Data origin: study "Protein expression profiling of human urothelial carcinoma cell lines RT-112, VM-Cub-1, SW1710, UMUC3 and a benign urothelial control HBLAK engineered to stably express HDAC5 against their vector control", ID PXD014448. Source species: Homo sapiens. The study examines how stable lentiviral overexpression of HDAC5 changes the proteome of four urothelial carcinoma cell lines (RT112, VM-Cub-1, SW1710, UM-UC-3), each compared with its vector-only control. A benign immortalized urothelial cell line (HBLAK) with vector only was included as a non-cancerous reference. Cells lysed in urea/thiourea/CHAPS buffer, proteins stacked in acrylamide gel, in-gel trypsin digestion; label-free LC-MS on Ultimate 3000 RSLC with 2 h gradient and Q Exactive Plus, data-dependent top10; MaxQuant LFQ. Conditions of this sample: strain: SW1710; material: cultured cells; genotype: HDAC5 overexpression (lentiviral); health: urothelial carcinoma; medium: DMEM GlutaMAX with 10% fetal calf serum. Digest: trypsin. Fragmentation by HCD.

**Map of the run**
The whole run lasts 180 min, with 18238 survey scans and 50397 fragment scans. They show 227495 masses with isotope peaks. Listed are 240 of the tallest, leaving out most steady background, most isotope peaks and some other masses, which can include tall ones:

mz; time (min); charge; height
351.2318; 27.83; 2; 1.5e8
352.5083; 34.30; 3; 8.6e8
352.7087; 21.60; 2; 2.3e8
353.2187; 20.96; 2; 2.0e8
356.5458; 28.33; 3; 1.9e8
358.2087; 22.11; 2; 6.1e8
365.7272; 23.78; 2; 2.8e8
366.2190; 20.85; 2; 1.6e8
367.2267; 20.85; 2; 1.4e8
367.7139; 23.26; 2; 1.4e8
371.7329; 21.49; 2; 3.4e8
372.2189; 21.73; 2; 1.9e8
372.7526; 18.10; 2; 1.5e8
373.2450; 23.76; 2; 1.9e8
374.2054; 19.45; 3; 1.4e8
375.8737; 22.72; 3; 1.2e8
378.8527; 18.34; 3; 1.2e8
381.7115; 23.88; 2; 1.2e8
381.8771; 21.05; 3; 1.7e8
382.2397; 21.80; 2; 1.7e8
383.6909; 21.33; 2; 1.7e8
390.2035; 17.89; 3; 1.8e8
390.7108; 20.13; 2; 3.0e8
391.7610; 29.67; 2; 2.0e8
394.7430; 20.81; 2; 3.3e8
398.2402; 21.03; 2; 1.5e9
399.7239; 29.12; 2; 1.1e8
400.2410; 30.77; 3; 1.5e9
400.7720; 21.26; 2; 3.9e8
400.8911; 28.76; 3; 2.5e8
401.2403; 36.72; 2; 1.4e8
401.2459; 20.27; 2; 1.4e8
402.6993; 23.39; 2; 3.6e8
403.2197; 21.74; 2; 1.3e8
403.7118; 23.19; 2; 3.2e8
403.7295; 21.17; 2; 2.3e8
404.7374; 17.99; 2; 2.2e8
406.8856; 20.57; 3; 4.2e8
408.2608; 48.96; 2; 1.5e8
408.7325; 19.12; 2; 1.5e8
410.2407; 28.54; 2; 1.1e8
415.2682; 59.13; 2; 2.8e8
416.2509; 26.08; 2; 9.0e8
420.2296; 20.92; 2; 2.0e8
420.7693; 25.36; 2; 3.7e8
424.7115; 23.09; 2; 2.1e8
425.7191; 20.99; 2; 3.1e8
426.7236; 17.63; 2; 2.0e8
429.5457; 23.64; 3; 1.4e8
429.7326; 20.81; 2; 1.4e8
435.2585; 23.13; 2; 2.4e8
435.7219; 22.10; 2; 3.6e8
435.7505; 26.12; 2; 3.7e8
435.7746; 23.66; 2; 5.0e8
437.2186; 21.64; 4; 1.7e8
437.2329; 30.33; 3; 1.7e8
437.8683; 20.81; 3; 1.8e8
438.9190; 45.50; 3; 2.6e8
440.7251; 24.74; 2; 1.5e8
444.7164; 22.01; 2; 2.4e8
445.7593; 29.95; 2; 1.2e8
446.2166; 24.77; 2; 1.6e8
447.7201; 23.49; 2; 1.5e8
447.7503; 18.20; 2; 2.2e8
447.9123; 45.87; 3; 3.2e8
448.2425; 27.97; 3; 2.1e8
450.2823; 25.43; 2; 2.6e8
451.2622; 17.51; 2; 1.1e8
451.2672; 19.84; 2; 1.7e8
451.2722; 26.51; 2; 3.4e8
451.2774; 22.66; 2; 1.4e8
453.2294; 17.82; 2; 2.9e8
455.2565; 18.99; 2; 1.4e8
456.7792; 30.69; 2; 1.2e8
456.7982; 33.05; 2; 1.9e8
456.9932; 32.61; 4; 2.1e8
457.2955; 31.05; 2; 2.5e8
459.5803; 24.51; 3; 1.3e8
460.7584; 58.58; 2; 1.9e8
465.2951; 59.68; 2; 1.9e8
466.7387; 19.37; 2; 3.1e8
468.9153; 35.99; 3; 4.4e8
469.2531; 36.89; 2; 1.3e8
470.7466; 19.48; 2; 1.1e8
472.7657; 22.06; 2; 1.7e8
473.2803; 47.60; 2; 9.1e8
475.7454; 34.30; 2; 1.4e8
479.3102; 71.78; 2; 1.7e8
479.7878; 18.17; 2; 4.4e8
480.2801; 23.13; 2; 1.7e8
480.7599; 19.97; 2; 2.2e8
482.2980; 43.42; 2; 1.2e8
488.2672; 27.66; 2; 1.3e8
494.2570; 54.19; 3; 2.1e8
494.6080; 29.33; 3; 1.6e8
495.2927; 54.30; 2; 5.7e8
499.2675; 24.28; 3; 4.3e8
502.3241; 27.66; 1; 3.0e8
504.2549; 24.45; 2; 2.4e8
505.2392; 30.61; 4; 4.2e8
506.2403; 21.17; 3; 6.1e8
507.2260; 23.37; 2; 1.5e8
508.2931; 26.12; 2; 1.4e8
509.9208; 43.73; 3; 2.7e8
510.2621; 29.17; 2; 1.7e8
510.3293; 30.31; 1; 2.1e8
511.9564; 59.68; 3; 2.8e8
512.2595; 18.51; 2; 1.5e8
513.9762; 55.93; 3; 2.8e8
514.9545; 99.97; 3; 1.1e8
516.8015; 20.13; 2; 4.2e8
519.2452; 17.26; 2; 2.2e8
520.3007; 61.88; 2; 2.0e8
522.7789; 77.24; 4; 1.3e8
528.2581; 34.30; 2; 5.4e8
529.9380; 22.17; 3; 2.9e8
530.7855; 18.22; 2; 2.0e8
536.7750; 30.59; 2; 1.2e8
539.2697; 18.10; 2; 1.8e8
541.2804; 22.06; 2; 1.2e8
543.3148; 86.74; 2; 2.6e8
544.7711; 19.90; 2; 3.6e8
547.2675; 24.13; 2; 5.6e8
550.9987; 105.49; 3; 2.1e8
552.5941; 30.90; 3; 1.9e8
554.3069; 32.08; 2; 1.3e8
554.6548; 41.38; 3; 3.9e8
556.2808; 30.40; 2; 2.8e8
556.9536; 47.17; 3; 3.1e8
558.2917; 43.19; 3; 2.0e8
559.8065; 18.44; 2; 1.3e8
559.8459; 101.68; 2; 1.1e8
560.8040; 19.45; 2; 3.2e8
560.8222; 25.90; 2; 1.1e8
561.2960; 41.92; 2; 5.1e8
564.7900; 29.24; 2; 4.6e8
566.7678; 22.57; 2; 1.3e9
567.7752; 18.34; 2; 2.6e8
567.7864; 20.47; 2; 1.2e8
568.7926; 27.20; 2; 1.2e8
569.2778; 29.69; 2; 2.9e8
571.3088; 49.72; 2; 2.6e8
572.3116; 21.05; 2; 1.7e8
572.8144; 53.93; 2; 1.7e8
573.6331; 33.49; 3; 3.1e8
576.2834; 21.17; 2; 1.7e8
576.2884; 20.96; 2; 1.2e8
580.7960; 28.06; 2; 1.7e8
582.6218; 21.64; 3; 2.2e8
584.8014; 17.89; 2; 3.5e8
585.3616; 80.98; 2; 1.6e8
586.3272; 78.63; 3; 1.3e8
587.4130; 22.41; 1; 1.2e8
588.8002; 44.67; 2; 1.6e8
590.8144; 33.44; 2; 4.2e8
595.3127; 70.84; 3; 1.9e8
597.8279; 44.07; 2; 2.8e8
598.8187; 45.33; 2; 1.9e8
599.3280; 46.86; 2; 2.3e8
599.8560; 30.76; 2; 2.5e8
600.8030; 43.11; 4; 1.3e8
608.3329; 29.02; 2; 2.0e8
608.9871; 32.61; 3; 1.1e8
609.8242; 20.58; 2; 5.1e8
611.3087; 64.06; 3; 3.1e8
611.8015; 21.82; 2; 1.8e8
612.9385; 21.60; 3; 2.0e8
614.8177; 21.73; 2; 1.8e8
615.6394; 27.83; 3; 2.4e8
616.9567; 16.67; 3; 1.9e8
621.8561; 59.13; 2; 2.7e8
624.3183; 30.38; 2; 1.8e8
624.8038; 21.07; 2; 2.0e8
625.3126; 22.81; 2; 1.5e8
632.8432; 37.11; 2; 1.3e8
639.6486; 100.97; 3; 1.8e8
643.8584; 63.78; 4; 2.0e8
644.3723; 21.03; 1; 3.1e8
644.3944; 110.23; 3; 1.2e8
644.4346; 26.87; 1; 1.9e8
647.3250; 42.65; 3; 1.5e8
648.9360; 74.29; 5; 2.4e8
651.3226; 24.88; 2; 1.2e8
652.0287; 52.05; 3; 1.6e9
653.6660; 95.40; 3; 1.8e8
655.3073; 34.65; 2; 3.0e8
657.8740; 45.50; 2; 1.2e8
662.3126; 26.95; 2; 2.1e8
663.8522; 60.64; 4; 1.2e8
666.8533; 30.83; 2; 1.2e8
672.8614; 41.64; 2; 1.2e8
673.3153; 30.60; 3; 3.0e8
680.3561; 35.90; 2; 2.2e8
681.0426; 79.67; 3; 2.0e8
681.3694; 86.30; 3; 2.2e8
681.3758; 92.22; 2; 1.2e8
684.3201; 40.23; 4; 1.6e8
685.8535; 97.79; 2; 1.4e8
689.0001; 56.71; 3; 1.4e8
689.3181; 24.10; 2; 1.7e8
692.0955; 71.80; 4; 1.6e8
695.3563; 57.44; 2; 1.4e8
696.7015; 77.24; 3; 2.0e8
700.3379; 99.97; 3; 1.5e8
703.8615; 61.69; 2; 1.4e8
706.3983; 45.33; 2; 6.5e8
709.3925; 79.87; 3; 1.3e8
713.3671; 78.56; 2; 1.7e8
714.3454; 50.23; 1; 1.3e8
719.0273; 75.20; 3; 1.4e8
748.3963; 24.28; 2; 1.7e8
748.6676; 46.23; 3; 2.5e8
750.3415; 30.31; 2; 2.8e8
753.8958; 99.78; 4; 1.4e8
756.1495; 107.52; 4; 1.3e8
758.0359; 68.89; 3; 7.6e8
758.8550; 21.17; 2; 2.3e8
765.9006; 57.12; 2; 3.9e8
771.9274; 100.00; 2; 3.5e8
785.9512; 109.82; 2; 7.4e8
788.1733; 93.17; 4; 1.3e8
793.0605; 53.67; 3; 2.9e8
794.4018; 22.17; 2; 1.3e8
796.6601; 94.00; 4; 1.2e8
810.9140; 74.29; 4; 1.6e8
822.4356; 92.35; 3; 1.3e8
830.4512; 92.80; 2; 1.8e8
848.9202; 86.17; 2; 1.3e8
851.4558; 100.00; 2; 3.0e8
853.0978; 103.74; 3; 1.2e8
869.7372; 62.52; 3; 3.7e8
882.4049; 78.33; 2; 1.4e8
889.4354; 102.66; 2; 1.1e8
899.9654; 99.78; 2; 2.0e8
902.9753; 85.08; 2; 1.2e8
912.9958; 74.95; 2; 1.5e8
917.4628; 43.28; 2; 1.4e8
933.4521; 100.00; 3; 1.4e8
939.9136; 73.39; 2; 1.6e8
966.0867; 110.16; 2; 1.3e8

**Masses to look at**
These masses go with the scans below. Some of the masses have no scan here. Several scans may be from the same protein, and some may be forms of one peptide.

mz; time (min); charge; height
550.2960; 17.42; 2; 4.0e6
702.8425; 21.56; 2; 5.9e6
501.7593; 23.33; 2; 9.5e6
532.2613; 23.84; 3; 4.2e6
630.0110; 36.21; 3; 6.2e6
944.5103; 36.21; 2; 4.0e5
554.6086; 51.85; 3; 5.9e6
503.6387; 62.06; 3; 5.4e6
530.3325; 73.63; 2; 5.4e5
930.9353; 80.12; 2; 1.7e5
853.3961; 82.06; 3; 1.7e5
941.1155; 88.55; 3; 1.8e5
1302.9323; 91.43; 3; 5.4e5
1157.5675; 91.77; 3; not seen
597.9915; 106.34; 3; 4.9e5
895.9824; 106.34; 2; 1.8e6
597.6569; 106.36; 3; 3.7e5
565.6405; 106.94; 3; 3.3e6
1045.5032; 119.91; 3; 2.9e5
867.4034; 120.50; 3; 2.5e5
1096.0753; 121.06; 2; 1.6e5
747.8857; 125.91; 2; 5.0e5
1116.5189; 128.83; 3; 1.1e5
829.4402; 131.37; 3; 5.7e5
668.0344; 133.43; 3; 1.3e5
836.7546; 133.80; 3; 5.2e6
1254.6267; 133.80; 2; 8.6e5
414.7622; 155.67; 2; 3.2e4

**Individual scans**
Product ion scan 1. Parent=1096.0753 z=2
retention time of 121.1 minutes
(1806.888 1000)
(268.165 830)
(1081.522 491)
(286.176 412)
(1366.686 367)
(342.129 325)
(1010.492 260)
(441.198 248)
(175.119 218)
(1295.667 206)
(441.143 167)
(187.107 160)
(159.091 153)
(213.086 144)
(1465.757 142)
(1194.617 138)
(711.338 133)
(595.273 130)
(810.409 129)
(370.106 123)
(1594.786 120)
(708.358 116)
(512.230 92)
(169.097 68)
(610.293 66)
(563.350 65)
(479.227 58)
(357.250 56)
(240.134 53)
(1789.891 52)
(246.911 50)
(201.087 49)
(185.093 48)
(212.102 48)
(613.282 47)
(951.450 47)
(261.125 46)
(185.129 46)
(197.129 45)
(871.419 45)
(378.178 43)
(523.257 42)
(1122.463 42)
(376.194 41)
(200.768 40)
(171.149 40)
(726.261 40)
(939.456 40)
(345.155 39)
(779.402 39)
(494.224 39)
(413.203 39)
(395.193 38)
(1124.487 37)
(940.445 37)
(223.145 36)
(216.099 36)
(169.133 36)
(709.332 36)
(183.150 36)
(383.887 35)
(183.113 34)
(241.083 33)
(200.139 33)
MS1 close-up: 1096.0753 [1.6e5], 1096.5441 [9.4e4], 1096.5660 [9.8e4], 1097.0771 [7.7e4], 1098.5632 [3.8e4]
Annotated peaks:
175.119  y1
376.194  y3
523.257  y4
610.293  y5
711.338  y6
810.409  y7
939.456  y8
1010.492  y9
1081.522  y10
1194.617  y11
1295.667  y12
1366.686  y13
1465.757  y14
1594.786  y15
1806.888  y17
187.107  b2
286.176  b3
1789.891  y17-NH3
169.097  b2-H2O
268.165  b3-H2O
708.358  b7-H2O
169.133  int(VP-CO)
185.093  int(PD-CO)
185.129  int(IA)
197.129  int(VP)
201.087  int(AE)
213.086  int(PD)
342.129  int(PDE)
441.198  int(VPDE)
613.282  int(PDEVAT)
Suggested sequence: VSVVPDEVATIAAEVTSFSNR
Est. probability: 90%
Source protein: FAD synthase (FLAD1, Q8NFF5)

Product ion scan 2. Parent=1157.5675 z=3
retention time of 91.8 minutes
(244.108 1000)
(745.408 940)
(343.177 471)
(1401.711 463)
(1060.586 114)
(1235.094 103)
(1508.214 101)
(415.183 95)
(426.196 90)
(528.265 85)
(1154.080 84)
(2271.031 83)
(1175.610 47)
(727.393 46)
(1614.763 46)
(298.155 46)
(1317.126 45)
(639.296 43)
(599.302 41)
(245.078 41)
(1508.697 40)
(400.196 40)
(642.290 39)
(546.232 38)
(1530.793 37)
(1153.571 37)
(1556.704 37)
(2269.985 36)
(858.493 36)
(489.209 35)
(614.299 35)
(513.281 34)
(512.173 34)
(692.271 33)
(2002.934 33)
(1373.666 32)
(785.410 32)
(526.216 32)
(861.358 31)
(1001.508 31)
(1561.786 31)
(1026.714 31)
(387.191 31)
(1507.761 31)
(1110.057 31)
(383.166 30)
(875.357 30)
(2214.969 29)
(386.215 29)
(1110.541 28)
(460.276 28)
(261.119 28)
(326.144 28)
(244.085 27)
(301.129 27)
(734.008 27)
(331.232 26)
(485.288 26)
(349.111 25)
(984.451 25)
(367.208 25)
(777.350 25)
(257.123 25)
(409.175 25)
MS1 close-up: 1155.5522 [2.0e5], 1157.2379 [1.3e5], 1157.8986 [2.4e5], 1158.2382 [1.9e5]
Annotated peaks:
331.232  y3
460.276  y4
745.408  y7
858.493  y8
1060.586  y10
1175.610  y11
1401.711  y13
1110.057  y20(2+)
1153.571  y21(2+)
1235.094  y22(2+)
1373.666  y24(2+)
1508.214  y27(2+)
244.108  b2
343.177  b3
513.281  b5
727.393  y7-H2O
984.451  b9-H2O
485.288  a5
245.078  int(ED)
257.123  int(QQ)
415.183  int(PSTE)
528.265  int(PSTEL)
599.302  int(PSTELA)
1154.080  y21(2+) M+1
Suggested sequence: GWVLGPN[+0.9840]NYYSFASQQQKPEDTTIPSTELAK
Est. probability: 45%
Runners-up: GWVLGPNNYYSFASQQQKPEDTTIPSTELAK at M+1 (confidence 20%); GWVLGPNNYYSFASQQ[+0.9840]QKPEDTTIPSTELAK (confidence 10%); GWVLGPNNYYSFASQQQ[+0.9840]KPEDTTIPSTELAK (confidence 10%)
Source protein: 26S proteasome non-ATPase regulatory subunit 8 (PSMD8, P48556)

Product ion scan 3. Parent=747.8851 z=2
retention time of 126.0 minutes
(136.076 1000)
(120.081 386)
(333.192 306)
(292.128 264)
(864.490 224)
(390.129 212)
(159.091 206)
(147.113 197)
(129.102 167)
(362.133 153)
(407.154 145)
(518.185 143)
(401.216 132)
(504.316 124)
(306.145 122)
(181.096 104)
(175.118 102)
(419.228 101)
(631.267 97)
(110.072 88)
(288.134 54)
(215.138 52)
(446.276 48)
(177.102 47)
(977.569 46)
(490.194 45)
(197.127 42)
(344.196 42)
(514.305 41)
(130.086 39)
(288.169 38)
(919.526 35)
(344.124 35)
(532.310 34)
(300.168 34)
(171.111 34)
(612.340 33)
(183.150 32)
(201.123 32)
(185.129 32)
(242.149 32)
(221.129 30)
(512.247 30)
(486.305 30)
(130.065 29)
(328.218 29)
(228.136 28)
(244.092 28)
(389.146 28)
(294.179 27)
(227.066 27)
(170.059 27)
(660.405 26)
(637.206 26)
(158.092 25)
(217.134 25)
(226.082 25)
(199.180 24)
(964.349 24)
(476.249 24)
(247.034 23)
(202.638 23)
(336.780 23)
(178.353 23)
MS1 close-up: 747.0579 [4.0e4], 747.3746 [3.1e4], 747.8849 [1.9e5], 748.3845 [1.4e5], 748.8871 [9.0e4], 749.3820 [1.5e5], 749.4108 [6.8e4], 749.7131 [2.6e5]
Annotated peaks:
147.113  y1
333.192  y2
446.276  y3
660.405  y5
864.490  y7
977.569  y8
227.066  b2
390.129  b3
518.185  b4
631.267  b5
129.102  y1-H2O
130.086  y1-NH3
362.133  a3
490.194  a4
171.111  int(LG)
197.127  int(TL-H2O)
215.138  int(TL)
242.149  int(QL)
288.134  int(GFT-H2O)
292.128  int(YQ)
300.168  int(IW)
306.145  int(GFT)
407.154  int(DYQ)
419.228  int(LGFT)
120.081  imm F
136.076  imm Y
159.091  imm W
Suggested sequence: [-17.0265]-QDYQLGFTLIWK
Est. probability: 99%
Source protein: Aminoacyl tRNA synthase complex-interacting multifunctional protein 2 (AIMP2, Q13155)

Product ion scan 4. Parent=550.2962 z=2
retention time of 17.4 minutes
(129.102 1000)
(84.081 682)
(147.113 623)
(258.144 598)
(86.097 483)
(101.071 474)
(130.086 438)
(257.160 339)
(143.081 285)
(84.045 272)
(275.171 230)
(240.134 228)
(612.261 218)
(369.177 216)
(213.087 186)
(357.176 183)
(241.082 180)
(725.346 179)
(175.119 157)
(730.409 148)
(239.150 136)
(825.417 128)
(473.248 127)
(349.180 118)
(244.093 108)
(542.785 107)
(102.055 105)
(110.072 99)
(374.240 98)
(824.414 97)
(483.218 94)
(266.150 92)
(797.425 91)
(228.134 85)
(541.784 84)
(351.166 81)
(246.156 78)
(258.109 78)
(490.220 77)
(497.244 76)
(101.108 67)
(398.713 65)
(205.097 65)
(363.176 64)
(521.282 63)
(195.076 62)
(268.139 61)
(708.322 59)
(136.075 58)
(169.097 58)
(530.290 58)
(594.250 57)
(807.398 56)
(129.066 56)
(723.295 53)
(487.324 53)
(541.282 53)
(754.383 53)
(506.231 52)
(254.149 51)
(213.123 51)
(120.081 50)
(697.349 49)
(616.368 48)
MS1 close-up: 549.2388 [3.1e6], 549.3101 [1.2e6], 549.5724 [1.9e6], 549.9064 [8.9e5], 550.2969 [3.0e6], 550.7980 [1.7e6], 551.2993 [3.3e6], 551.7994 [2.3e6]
Annotated peaks:
147.113  y1
275.171  y2
497.244  b4
754.383  b7
825.417  b8
129.102  y1-H2O
130.086  y1-NH3
257.160  y2-H2O
258.144  y2-NH3
268.139  b2-NH3
101.071  a1
797.425  a8
541.784  prec-NH3(2+)
84.045  imm Q-NH3
84.081  imm K-NH3
86.097  imm L/I
101.108  imm K
Suggested sequence: QRPDLGSAQK
Est. probability: 90%
Source protein: DNA replication licensing factor MCM4 (MCM4, P33991)

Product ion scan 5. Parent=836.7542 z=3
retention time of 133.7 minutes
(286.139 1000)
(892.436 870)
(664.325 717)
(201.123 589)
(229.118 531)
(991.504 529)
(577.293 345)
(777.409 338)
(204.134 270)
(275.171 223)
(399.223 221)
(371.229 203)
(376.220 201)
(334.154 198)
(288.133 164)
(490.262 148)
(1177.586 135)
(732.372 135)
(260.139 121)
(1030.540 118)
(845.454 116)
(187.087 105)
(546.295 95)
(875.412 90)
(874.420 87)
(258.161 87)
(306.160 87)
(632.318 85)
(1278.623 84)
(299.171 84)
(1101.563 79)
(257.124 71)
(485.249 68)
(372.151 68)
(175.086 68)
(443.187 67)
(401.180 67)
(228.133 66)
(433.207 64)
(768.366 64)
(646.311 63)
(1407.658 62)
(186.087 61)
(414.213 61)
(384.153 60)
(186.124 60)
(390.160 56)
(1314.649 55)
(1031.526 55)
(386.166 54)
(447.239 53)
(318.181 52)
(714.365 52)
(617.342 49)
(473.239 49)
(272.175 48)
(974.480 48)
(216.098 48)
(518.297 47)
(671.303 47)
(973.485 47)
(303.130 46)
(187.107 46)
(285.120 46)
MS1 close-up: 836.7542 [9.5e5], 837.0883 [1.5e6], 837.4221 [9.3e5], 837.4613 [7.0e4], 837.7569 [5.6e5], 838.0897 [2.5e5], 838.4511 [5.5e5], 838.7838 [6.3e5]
Annotated peaks:
204.134  y2
275.171  y3
376.220  y4
490.262  y5
577.293  y6
664.325  y7
777.409  y8
892.436  y9
991.504  y10
1177.586  y11
1278.623  y12
229.118  b2
286.139  b3
399.223  b4
546.295  b5
732.372  b6
845.454  b7
1030.540  b9
1101.563  b10
186.124  y2-H2O
187.107  y2-NH3
473.239  y5-NH3
646.311  y7-H2O
874.420  y9-H2O
875.412  y9-NH3
973.485  y10-H2O
974.480  y10-NH3
714.365  b6-H2O
201.123  a2
371.229  a4
518.297  a5
186.087  int(NA)
216.098  int(NT)
228.133  int(LN)
257.124  int(NAA)
260.139  int(TW-CO)
285.120  int(SNT-H2O)
288.133  int(TW)
299.171  int(LNA)
303.130  int(SNT)
306.160  int(FW-CO)
318.181  int(GIF)
334.154  int(FW)
386.166  int(NAAE)
390.160  int(SSNT)
401.180  int(WVD)
414.213  int(WLN)
447.239  int(IFW)
485.249  int(WLNA)
Suggested sequence: DLGIFWLNAAETWVDISSNTAGK
Est. probability: 99%
Source protein: Neutral alpha-glucosidase AB (GANAB, Q14697)

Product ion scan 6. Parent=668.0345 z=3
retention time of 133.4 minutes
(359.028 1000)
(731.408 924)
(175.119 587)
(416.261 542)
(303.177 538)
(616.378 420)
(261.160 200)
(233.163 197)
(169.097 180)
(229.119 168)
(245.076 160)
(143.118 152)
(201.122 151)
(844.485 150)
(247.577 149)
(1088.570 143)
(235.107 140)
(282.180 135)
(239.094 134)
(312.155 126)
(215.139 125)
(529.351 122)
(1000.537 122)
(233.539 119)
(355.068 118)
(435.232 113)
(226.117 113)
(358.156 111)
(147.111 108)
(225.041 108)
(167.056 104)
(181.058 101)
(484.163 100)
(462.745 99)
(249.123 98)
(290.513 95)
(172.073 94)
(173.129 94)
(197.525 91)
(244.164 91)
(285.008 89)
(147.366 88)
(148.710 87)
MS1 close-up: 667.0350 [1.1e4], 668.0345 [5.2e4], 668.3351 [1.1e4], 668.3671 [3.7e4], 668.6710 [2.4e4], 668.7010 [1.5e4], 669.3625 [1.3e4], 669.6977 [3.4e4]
Annotated peaks:
175.119  y1
303.177  y3
416.261  y4
529.351  y5
616.378  y6
731.408  y7
844.485  y8
1088.570  y10
282.180  int(PAI)
Suggested sequence: ASTPAILFLDEIDSILGAR
Est. probability: 90%
Source protein: ATPase family gene 2 protein homolog B (AFG2B, Q9BVQ7)

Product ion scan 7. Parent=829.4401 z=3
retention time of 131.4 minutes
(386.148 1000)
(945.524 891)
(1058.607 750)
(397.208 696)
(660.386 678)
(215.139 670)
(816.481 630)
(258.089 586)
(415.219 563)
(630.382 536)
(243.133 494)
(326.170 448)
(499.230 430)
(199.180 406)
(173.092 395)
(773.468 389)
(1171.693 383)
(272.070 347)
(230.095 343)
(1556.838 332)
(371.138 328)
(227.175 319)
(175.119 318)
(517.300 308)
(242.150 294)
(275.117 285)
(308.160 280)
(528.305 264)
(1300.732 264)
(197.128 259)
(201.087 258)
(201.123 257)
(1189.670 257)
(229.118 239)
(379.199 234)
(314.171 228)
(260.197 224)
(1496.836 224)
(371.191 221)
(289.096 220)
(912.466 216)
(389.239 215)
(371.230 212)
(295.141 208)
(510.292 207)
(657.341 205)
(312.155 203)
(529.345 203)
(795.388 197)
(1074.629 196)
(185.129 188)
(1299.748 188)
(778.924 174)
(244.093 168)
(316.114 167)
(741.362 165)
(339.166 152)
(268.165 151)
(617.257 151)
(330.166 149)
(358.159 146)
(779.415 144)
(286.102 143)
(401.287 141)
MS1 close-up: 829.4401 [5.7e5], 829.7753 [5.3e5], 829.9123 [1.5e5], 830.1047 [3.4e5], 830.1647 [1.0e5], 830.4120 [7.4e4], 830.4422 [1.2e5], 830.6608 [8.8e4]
Annotated peaks:
260.197  y2
389.239  y3
517.300  y4
630.382  y5
816.481  y7
945.524  y8
1058.607  y9
1171.693  y10
1299.748  y11
1556.838  y13
778.924  y13(2+)
243.133  b2
415.219  b4
528.305  b5
657.341  b6
371.230  y3-H2O
326.170  b3-H2O
397.208  b4-H2O
510.292  b5-H2O
912.466  b9-H2O
215.139  a2
173.092  int(TA)
185.129  int(AI)
197.128  int(VP)
199.180  int(LL-CO)
227.175  int(LL)
230.095  int(PC[+57.0215]-CO)
242.150  int(QL)
258.089  int(PC[+57.0215])
289.096  int(C[+57.0215]Q)
312.155  int(IES-H2O)
314.171  int(AIE)
330.166  int(IES)
371.191  int(LQE)
386.148  int(PC[+57.0215]Q)
499.230  int(PC[+57.0215]QL)
741.362  int(PC[+57.0215]QLLE)
Suggested sequence: EITAIESSVPC[+57.0215]QLLESVLQELK
Est. probability: 99%
Source protein: Nuclear pore complex protein Nup155 (NUP155, O75694)

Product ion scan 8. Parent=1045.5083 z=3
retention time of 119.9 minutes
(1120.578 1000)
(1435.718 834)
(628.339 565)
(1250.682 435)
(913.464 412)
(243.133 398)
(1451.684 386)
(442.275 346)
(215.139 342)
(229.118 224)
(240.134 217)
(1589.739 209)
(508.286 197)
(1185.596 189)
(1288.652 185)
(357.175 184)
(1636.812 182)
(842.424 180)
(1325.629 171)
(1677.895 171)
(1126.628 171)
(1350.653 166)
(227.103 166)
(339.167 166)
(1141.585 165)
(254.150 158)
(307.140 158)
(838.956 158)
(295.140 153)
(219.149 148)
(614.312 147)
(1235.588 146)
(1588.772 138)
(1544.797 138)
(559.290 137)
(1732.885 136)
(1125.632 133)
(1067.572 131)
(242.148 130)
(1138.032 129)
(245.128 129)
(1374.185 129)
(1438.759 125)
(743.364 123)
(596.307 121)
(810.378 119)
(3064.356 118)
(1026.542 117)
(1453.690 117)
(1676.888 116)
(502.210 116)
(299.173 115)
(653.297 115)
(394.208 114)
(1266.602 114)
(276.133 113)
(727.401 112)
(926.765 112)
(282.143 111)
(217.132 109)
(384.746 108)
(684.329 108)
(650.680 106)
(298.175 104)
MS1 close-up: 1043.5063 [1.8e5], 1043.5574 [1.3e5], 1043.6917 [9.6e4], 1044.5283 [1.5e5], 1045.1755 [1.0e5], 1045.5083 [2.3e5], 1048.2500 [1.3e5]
Annotated peaks:
508.286  y4
1120.578  y9
1235.588  y10
1350.653  y11
1451.684  y12
1325.629  y22(2+)
1453.690  y24(2+)
229.118  b2
357.175  b3
614.312  b5
727.401  b6
842.424  b14(2+)
339.167  b3-H2O
596.307  b5-H2O
Suggested sequence: DLQKEIYDDLQ[+0.9840]ALHTDDPLTWDYVAR
Est. probability: 65%
Runners-up: DLQKEIYDDLQALHTDDPLTWDYVAR at M+1 (confidence 10%)
The 1 Da shift has two readings: isotope or deamidation.
Source protein: U3 small nucleolar RNA-associated protein 6 homolog (UTP6, Q9NYH9), if the peptide is right

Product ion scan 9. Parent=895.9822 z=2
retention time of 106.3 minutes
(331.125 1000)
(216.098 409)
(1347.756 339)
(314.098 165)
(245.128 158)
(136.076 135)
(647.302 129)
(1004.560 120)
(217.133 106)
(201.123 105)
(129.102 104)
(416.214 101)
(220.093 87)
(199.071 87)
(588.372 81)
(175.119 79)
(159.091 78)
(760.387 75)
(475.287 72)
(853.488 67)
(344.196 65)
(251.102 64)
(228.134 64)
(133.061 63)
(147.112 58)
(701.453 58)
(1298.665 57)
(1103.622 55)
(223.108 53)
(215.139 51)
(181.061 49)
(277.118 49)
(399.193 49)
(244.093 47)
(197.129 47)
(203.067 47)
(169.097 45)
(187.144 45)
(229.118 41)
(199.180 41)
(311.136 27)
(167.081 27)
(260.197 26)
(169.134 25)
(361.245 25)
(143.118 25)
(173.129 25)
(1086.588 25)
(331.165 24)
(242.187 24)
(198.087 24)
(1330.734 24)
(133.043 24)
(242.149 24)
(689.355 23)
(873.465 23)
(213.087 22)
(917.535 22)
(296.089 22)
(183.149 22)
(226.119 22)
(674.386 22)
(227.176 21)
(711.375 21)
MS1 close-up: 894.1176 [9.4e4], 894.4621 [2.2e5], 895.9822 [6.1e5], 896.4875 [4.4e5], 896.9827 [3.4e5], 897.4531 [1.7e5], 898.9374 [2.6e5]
Annotated peaks:
147.112  y1
260.197  y2
361.245  y3
475.287  y4
588.372  y5
701.453  y6
917.535  y8
1004.560  y9
1103.622  y10
1347.756  y12
674.386  y12(2+)
216.098  b2
331.125  b3
129.102  y1-H2O
242.187  y2-H2O
1330.734  y12-NH3
198.087  b2-H2O
199.071  b2-NH3
314.098  b3-NH3
1298.665  b12-H2O
187.144  int(TL-CO)
197.129  int(TL-H2O)
199.180  int(II-CO)
201.123  int(DI-CO)
215.139  int(TL)
217.133  int(PF-CO)
227.176  int(II)
228.134  int(IN)
229.118  int(DI)
244.093  int(QD)
245.128  int(PF)
344.196  int(PFV)
647.302  int(PFVSTD)
Suggested sequence: SQDIPFVSTDIINTLK
Est. probability: 99%
Source protein: Cordon-bleu protein-like 1 (COBLL1, Q53SF7)

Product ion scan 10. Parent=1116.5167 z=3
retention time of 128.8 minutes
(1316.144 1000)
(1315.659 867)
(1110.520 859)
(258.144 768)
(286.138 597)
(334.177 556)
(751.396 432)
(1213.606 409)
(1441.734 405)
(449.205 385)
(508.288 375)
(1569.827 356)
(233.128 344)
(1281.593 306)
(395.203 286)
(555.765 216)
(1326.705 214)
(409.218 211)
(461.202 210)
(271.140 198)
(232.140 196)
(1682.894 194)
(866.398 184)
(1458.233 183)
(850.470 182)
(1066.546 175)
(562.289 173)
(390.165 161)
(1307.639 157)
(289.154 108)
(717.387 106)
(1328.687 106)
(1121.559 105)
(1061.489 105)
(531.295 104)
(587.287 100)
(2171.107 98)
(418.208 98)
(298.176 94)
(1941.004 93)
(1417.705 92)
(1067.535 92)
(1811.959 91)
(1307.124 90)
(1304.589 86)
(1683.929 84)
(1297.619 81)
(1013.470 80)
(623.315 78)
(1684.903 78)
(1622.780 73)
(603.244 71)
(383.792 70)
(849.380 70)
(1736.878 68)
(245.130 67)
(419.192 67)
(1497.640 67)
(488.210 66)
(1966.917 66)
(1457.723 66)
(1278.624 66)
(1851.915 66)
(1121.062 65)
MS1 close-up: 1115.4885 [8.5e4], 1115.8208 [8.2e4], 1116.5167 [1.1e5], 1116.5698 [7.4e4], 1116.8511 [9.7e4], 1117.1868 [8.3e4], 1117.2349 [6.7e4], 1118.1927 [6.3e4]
Annotated peaks:
232.140  y2
395.203  y3
508.288  y4
623.315  y5
866.398  y7
1013.470  y8
1110.520  y9
555.765  y9(2+)
1281.593  y11
1497.640  y13
286.138  b2
449.205  b3
562.289  b4
1622.780  b14
849.380  y7-NH3
258.144  a2
334.177  int(SVF)
488.210  int(PFDQ)
603.244  int(PFDQD)
Suggested sequence: [+57.0215]-DLYLASVFHATAFELDTDGNPFDQDIYGR
Est. probability: 40%
Source protein: Serpin H1 (SERPINH1, P50454), if the peptide is right

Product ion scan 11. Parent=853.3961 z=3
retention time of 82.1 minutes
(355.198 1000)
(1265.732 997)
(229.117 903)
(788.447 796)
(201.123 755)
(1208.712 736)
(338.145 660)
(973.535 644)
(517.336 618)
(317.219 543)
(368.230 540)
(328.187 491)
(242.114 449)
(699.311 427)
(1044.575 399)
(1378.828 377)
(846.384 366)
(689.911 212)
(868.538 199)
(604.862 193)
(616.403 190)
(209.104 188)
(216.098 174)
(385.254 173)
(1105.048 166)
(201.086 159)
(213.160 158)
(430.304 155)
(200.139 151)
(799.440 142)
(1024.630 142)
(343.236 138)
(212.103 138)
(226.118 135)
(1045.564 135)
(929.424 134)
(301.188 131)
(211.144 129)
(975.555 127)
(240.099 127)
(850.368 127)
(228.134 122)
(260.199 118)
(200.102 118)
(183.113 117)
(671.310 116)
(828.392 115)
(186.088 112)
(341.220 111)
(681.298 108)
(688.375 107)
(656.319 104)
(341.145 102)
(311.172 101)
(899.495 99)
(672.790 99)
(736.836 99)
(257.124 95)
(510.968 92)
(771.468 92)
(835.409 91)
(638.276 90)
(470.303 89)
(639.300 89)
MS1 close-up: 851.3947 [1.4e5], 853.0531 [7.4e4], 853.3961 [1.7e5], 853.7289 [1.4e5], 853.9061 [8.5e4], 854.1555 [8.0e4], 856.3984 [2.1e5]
Annotated peaks:
260.199  y2
317.219  y3
430.304  y4
517.336  y5
616.403  y6
788.447  y8
973.535  y10
1044.575  y11
186.088  b2
899.495  y9-NH3
257.124  int(AGQ)
341.145  int(NEP)
Suggested sequence: ANEPTYFTVDC[+57.0215]SEAGQGDVSIGIK
Est. probability: 90%
Source protein: Filamin-C (FLNC, Q14315)

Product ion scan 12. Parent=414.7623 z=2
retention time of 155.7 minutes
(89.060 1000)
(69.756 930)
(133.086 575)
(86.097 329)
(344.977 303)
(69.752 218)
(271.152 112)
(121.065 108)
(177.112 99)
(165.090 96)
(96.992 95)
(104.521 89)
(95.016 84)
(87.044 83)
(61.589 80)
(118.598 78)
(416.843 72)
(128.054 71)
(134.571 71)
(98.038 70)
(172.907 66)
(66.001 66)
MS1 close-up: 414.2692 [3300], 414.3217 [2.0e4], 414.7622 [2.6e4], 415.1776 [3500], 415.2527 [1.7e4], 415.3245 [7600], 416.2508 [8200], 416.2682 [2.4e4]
Annotated peaks:
271.152  b2
86.097  imm L/I
Suggested sequence: NRAALRK
Est. probability: 60%
Source protein: Zinc finger protein 42 homolog (ZFP42, Q96MM3), if the peptide is right

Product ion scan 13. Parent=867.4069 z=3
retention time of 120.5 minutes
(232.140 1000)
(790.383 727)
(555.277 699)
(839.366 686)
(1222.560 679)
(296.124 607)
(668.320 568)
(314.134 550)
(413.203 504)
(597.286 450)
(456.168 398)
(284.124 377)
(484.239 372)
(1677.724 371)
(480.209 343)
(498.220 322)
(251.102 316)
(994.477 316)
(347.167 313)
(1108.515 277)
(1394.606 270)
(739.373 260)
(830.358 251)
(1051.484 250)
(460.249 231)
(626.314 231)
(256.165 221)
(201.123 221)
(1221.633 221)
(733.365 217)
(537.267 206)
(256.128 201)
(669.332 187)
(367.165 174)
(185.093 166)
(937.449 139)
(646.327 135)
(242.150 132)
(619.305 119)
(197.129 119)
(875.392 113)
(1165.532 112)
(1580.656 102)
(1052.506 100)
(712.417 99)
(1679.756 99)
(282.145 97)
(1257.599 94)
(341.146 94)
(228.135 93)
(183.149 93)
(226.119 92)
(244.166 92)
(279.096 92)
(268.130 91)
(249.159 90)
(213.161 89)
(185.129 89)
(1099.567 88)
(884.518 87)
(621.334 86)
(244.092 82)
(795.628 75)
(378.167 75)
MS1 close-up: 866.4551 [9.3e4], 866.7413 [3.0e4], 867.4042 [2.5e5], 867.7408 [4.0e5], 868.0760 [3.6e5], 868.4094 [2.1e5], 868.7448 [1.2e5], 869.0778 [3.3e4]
Annotated peaks:
232.140  y2
347.167  y3
460.249  y4
646.327  y5
733.365  y6
790.383  y7
937.449  y8
994.477  y9
1051.484  y10
1108.515  y11
1165.532  y12
1222.560  y13
1394.606  y15
1580.656  y17
1677.724  y18
839.366  y18(2+)
185.093  b2
282.145  b3
498.220  b5
597.286  b6
668.320  b7
739.373  b8
830.358  y18-H2O(2+)
480.209  b5-H2O
185.129  int(AI)
226.119  int(APG)
242.150  int(VAA)
244.092  int(GEG)
256.128  int(APS)
256.165  int(AAI)
284.124  int(PGE)
296.124  int(PSE-H2O)
314.134  int(PSE)
341.146  int(PGEG)
413.203  int(PSEV)
484.239  int(PSEVA)
555.277  int(PSEVAA)
Suggested sequence: [+42.0106]-AAPSEVAAIAPGEGDGGGGGFGSWLDGR
Est. probability: 99%
Source protein: Coiled-coil domain-containing protein 43 (CCDC43, Q96MW1)

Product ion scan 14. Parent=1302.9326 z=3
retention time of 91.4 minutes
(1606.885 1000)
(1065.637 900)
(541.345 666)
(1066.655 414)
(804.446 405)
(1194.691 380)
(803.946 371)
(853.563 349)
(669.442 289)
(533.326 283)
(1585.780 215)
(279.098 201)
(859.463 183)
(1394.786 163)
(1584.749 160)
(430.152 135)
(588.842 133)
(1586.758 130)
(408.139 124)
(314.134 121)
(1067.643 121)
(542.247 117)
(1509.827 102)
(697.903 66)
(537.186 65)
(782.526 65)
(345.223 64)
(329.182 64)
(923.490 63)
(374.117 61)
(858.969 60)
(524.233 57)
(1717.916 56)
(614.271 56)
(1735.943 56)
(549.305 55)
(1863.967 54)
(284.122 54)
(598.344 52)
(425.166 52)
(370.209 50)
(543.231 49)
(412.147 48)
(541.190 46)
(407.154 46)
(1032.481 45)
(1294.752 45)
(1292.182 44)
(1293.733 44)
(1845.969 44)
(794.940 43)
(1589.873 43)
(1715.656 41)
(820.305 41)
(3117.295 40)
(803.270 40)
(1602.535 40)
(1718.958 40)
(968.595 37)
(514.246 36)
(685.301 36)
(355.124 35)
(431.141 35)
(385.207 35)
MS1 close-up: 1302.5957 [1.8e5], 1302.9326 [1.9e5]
Annotated peaks:
345.223  y3
541.345  y5
669.442  y6
782.526  y7
853.563  y8
968.595  y9
1065.637  y10
533.326  y10(2+)
1194.691  y11
1293.733  y12
1394.786  y13
697.903  y13(2+)
1509.827  y14
1606.885  y15
803.946  y15(2+)
1735.943  y16
1863.967  y17
1292.182  y23(2+)
279.098  b2
408.139  b3
537.186  b4
1602.535  b14
588.842  y11-H2O(2+)
1589.873  y15-NH3
794.940  y15-H2O(2+)
1717.916  y16-H2O
859.463  y16-H2O(2+)
1845.969  y17-H2O
923.490  y17-H2O(2+)
284.122  int(PDA)
314.134  int(PDT)
329.182  int(LSQ)
370.209  int(QLQ)
374.117  int(DEE)
407.154  int(QDY)
431.141  int(DEEG)
542.247  int(PDTVE)
804.446  y15(2+) M+1
Suggested sequence: YDEEGGGEEDQDYDLSQLQQ[+0.9840]PDTVEPDAIKPVGIR
Est. probability: 80%
Runners-up: YDEEGGGEEDQDYDLSQLQ[+0.9840]QPDTVEPDAIKPVGIR (confidence 10%); YDEEGGGEEDQDYDLSQLQQPDTVEPDAIKPVGIR at M+1 (confidence 10%)
Source protein: Cadherin-2 (CDH2, P19022)

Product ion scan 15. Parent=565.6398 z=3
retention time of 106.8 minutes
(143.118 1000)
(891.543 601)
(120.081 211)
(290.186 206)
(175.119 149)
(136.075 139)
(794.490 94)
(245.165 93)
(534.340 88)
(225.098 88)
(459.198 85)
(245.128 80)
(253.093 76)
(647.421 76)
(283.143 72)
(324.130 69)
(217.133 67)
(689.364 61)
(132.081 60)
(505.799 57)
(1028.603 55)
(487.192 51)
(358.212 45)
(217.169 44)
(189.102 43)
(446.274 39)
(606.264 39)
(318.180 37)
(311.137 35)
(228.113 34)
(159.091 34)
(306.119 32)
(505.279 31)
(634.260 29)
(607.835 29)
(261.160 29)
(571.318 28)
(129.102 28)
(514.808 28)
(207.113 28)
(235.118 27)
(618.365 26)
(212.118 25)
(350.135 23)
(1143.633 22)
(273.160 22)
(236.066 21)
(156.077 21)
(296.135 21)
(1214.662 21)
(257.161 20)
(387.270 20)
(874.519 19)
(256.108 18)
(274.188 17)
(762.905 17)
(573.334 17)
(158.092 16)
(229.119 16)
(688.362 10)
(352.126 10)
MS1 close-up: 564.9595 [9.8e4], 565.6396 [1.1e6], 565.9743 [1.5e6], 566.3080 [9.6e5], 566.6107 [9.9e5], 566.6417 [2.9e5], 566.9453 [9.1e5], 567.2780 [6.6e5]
Annotated peaks:
175.119  y1
274.188  y2
387.270  y3
534.340  y4
647.421  y5
794.490  y6
891.543  y7
446.274  y7(2+)
1028.603  y8
514.808  y8(2+)
1143.633  y9
1214.662  y10
607.835  y10(2+)
689.364  y11(2+)
762.905  y12(2+)
318.180  b2
158.092  y1-NH3
257.161  y2-NH3
874.519  y7-NH3
143.118  a1
290.186  a2
217.133  int(PF-CO)
225.098  int(DH-CO)
235.118  int(HP)
245.128  int(PF)
253.093  int(DH)
261.160  int(FI)
283.143  int(FY-CO)
311.137  int(FY)
324.130  int(ADH)
350.135  int(YAD)
358.212  int(PFI)
487.192  int(YADH)
505.279  int(PFIF)
618.365  int(PFIFL)
120.081  imm F
136.075  imm Y
Suggested sequence: [+57.0215]-LFYADHPFIFLVR
Est. probability: 90%
Source protein: Serpin H1 (SERPINH1, P50454)

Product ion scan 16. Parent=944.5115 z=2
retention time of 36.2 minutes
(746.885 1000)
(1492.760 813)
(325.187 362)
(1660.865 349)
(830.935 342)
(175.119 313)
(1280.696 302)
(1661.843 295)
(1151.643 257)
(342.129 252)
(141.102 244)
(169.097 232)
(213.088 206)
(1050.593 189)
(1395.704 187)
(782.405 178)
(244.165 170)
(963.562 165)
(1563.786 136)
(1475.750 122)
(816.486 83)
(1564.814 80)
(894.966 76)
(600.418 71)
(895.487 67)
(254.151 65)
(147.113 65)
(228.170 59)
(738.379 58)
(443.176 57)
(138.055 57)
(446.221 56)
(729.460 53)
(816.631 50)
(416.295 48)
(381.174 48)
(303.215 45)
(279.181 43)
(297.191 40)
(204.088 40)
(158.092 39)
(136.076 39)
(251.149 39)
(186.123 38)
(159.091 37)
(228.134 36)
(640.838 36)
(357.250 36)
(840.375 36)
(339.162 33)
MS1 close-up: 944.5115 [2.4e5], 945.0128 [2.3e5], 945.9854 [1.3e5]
Annotated peaks:
175.119  y1
303.215  y2
416.295  y3
600.418  y5
729.460  y6
816.486  y7
963.562  y8
1050.593  y9
1151.643  y10
1280.696  y11
640.838  y11(2+)
1395.704  y12
1492.760  y13
746.885  y13(2+)
1563.786  y14
782.405  y14(2+)
1660.865  y15
830.935  y15(2+)
894.966  y16(2+)
228.170  b2
158.092  y1-NH3
1475.750  y13-NH3
738.379  y13-NH3(2+)
141.102  int(PA-CO)
169.097  int(PA)
213.088  int(PD)
297.191  int(KPA)
342.129  int(PDE)
381.174  int(PAPD)
443.176  int(PDET)
Suggested sequence: VKPAPDETSFSEALLKR
Est. probability: 99%
Source protein: Interleukin enhancer-binding factor 2 (ILF2, Q12905)

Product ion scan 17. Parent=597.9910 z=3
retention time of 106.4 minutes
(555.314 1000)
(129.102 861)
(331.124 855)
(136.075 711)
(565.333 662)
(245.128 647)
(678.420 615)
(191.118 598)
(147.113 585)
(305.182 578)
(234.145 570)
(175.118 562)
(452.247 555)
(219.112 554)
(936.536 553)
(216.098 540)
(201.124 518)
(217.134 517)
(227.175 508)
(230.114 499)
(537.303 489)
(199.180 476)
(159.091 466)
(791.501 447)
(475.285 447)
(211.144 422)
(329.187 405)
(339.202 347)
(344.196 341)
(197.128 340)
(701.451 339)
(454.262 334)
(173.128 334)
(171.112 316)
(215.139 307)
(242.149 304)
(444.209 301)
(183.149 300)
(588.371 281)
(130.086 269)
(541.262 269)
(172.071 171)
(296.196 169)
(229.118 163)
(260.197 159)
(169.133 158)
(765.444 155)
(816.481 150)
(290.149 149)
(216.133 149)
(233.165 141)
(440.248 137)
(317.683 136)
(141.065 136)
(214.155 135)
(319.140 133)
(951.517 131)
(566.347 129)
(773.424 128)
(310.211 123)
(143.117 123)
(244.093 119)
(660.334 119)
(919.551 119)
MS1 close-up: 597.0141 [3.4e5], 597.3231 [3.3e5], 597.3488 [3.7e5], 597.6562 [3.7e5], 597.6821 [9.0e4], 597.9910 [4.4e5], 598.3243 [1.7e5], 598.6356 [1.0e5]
Annotated peaks:
147.113  y1
260.197  y2
475.285  y4
588.371  y5
701.451  y6
816.481  y7
216.098  b2
331.124  b3
444.209  b4
541.262  b5
129.102  y1-H2O
130.086  y1-NH3
Suggested sequence: SQDIPFVSTDIINTLK at M+1
Est. probability: 99%
Source protein: Cordon-bleu protein-like 1 (COBLL1, Q53SF7)

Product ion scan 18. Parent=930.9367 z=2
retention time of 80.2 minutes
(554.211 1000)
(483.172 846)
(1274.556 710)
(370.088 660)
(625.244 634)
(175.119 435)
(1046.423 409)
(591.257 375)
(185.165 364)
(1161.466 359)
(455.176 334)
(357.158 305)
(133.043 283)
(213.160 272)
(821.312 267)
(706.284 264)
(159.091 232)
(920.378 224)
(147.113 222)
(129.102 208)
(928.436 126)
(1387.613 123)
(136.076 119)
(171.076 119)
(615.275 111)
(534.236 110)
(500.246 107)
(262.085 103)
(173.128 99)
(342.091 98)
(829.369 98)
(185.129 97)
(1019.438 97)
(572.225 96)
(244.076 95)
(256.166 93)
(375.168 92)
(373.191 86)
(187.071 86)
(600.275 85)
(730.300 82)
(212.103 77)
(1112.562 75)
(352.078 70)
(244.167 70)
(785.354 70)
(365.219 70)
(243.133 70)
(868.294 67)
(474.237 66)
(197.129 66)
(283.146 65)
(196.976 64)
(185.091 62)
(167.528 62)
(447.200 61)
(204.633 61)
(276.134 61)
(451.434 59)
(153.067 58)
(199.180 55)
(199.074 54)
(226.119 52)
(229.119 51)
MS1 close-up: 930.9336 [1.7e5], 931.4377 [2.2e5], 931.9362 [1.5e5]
Annotated peaks:
175.119  y1
600.275  y4
785.354  y6
1046.423  y8
1161.466  y9
1274.556  y10
1387.613  y11
213.160  b2
373.191  b3
474.237  b4
572.225  y9-H2O(2+)
185.165  a2
357.158  int(C[+57.0215]TI-H2O)
375.168  int(C[+57.0215]TI)
133.043  imm C(cam)
136.076  imm Y
Suggested sequence: LVC[+57.0215]TILDTC[+57.0215]GQYFDR
Est. probability: 99%
Source protein: Regulator of nonsense transcripts 2 (UPF2, Q9HAU5)

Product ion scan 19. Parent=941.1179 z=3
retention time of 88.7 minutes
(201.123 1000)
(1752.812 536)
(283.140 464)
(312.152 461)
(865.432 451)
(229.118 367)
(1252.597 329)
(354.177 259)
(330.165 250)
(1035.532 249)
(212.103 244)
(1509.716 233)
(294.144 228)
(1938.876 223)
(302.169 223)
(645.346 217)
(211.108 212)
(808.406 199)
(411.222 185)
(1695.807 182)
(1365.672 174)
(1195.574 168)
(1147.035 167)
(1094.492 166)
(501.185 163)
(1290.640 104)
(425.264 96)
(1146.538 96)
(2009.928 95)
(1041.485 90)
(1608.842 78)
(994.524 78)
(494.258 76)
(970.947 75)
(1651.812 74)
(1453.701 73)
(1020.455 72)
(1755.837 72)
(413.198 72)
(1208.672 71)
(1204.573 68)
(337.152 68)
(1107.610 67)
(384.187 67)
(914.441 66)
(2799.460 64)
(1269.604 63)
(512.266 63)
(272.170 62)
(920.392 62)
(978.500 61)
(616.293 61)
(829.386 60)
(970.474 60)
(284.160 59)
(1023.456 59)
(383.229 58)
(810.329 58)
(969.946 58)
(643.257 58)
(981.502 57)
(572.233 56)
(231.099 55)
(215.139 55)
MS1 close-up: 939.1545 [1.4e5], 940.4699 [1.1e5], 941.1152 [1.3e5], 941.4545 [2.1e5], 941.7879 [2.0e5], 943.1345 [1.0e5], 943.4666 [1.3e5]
Annotated peaks:
425.264  y3
645.346  y5
808.406  y6
865.432  y7
978.500  y8
1035.532  y9
1195.574  y10
1252.597  y11
1365.672  y12
1509.716  y14
1695.807  y16
1752.812  y17
1938.876  y18
969.946  y18(2+)
2009.928  y19
1146.538  y22(2+)
229.118  b2
330.165  b3
211.108  b2-H2O
312.152  b3-H2O
411.222  b4-H2O
512.266  b5-H2O
201.123  a2
302.169  a3
212.103  int(PN)
283.140  int(PNA)
354.177  int(PNAA)
384.187  int(TPNA)
1147.035  y22(2+) M+1
Suggested sequence: EVTVTPNAAWGGEGSLGC[+57.0215]GIGYGYLHR
Est. probability: 99%
Source protein: Golgi reassembly-stacking protein 1 (GORASP1, Q9BQQ3)

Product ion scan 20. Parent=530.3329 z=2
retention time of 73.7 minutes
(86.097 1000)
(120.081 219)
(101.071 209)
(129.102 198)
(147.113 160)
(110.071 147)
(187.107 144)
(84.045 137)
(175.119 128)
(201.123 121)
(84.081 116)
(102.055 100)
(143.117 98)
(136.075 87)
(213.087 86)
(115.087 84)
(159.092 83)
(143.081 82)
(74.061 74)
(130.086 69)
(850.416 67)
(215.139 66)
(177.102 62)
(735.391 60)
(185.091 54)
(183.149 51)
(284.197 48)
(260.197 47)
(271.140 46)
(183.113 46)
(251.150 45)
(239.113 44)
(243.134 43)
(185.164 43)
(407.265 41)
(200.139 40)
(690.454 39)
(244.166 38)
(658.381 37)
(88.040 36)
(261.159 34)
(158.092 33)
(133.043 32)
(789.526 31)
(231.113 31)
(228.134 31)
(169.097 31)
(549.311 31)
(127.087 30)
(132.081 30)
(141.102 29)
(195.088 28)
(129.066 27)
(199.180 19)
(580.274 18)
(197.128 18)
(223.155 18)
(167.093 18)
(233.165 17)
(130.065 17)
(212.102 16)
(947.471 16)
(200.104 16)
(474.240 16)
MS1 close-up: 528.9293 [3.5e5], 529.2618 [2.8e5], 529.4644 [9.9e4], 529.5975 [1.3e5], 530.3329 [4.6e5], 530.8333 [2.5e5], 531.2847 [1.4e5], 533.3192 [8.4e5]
Annotated peaks:
147.113  y1
260.197  y2
407.265  y3
690.454  y6
789.526  y7
143.081  b2
271.140  b3
129.102  y1-H2O
130.086  y1-NH3
115.087  a2
284.197  int(GLL)
84.045  imm Q-NH3
84.081  imm K-NH3
86.097  imm L/I
101.071  imm Q
120.081  imm F
Suggested sequence: AAQVGLLFLK
Est. probability: 99%
Source protein: TELO2-interacting protein 2 (TTI2, Q6NXR4)
Another precursor seems to contribute: IPDWFLNR, 2+, precursor 530.78. Ions: y1 175.119, y4 549.311, y5 735.391, y6 850.416, y7 947.471

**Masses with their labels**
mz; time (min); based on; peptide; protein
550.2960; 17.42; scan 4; QRPDLGSAQK; MCM4
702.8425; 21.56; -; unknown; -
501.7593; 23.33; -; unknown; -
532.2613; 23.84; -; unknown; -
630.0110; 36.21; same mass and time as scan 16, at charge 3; VKPAPDETSFSEALLKR; ILF2
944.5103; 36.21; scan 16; VKPAPDETSFSEALLKR; ILF2
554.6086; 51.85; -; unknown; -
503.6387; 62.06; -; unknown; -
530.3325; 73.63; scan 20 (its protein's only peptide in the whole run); AAQVGLLFLK; TTI2 (rests on one peptide)
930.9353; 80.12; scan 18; LVC[+57.0215]TILDTC[+57.0215]GQYFDR; UPF2
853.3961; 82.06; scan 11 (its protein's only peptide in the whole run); ANEPTYFTVDC[+57.0215]SEAGQGDVSIGIK; FLNC (rests on one peptide)
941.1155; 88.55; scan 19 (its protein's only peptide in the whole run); EVTVTPNAAWGGEGSLGC[+57.0215]GIGYGYLHR; GORASP1 (rests on one peptide)
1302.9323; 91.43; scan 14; YDEEGGGEEDQDYDLSQLQQ[+0.9840]PDTVEPDAIKPVGIR (modification uncertain); CDH2
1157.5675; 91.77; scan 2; GWVLGPN[+0.9840]NYYSFASQQQKPEDTTIPSTELAK (modification uncertain); PSMD8
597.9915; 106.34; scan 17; SQDIPFVSTDIINTLK at M+1; COBLL1
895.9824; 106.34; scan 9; SQDIPFVSTDIINTLK; COBLL1
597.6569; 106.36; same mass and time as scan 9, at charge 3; SQDIPFVSTDIINTLK; COBLL1
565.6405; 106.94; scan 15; [+57.0215]-LFYADHPFIFLVR; SERPINH1
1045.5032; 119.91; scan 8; DLQKEIYDDLQ[+0.9840]ALHTDDPLTWDYVAR (uncertain); UTP6, if the peptide is right
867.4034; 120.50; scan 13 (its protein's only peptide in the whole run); [+42.0106]-AAPSEVAAIAPGEGDGGGGGFGSWLDGR; CCDC43 (rests on one peptide)
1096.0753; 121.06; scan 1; VSVVPDEVATIAAEVTSFSNR; FLAD1
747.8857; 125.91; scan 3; [-17.0265]-QDYQLGFTLIWK; AIMP2
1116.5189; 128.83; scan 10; [+57.0215]-DLYLASVFHATAFELDTDGNPFDQDIYGR (only a guess); SERPINH1, if the peptide is right
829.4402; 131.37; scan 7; EITAIESSVPC[+57.0215]QLLESVLQELK; NUP155
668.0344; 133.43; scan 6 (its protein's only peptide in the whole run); ASTPAILFLDEIDSILGAR; AFG2B (rests on one peptide)
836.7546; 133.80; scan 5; DLGIFWLNAAETWVDISSNTAGK; GANAB
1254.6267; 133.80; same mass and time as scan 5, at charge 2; DLGIFWLNAAETWVDISSNTAGK; GANAB
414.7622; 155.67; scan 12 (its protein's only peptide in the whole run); NRAALRK (uncertain); ZFP42, if the peptide is right (rests on one peptide)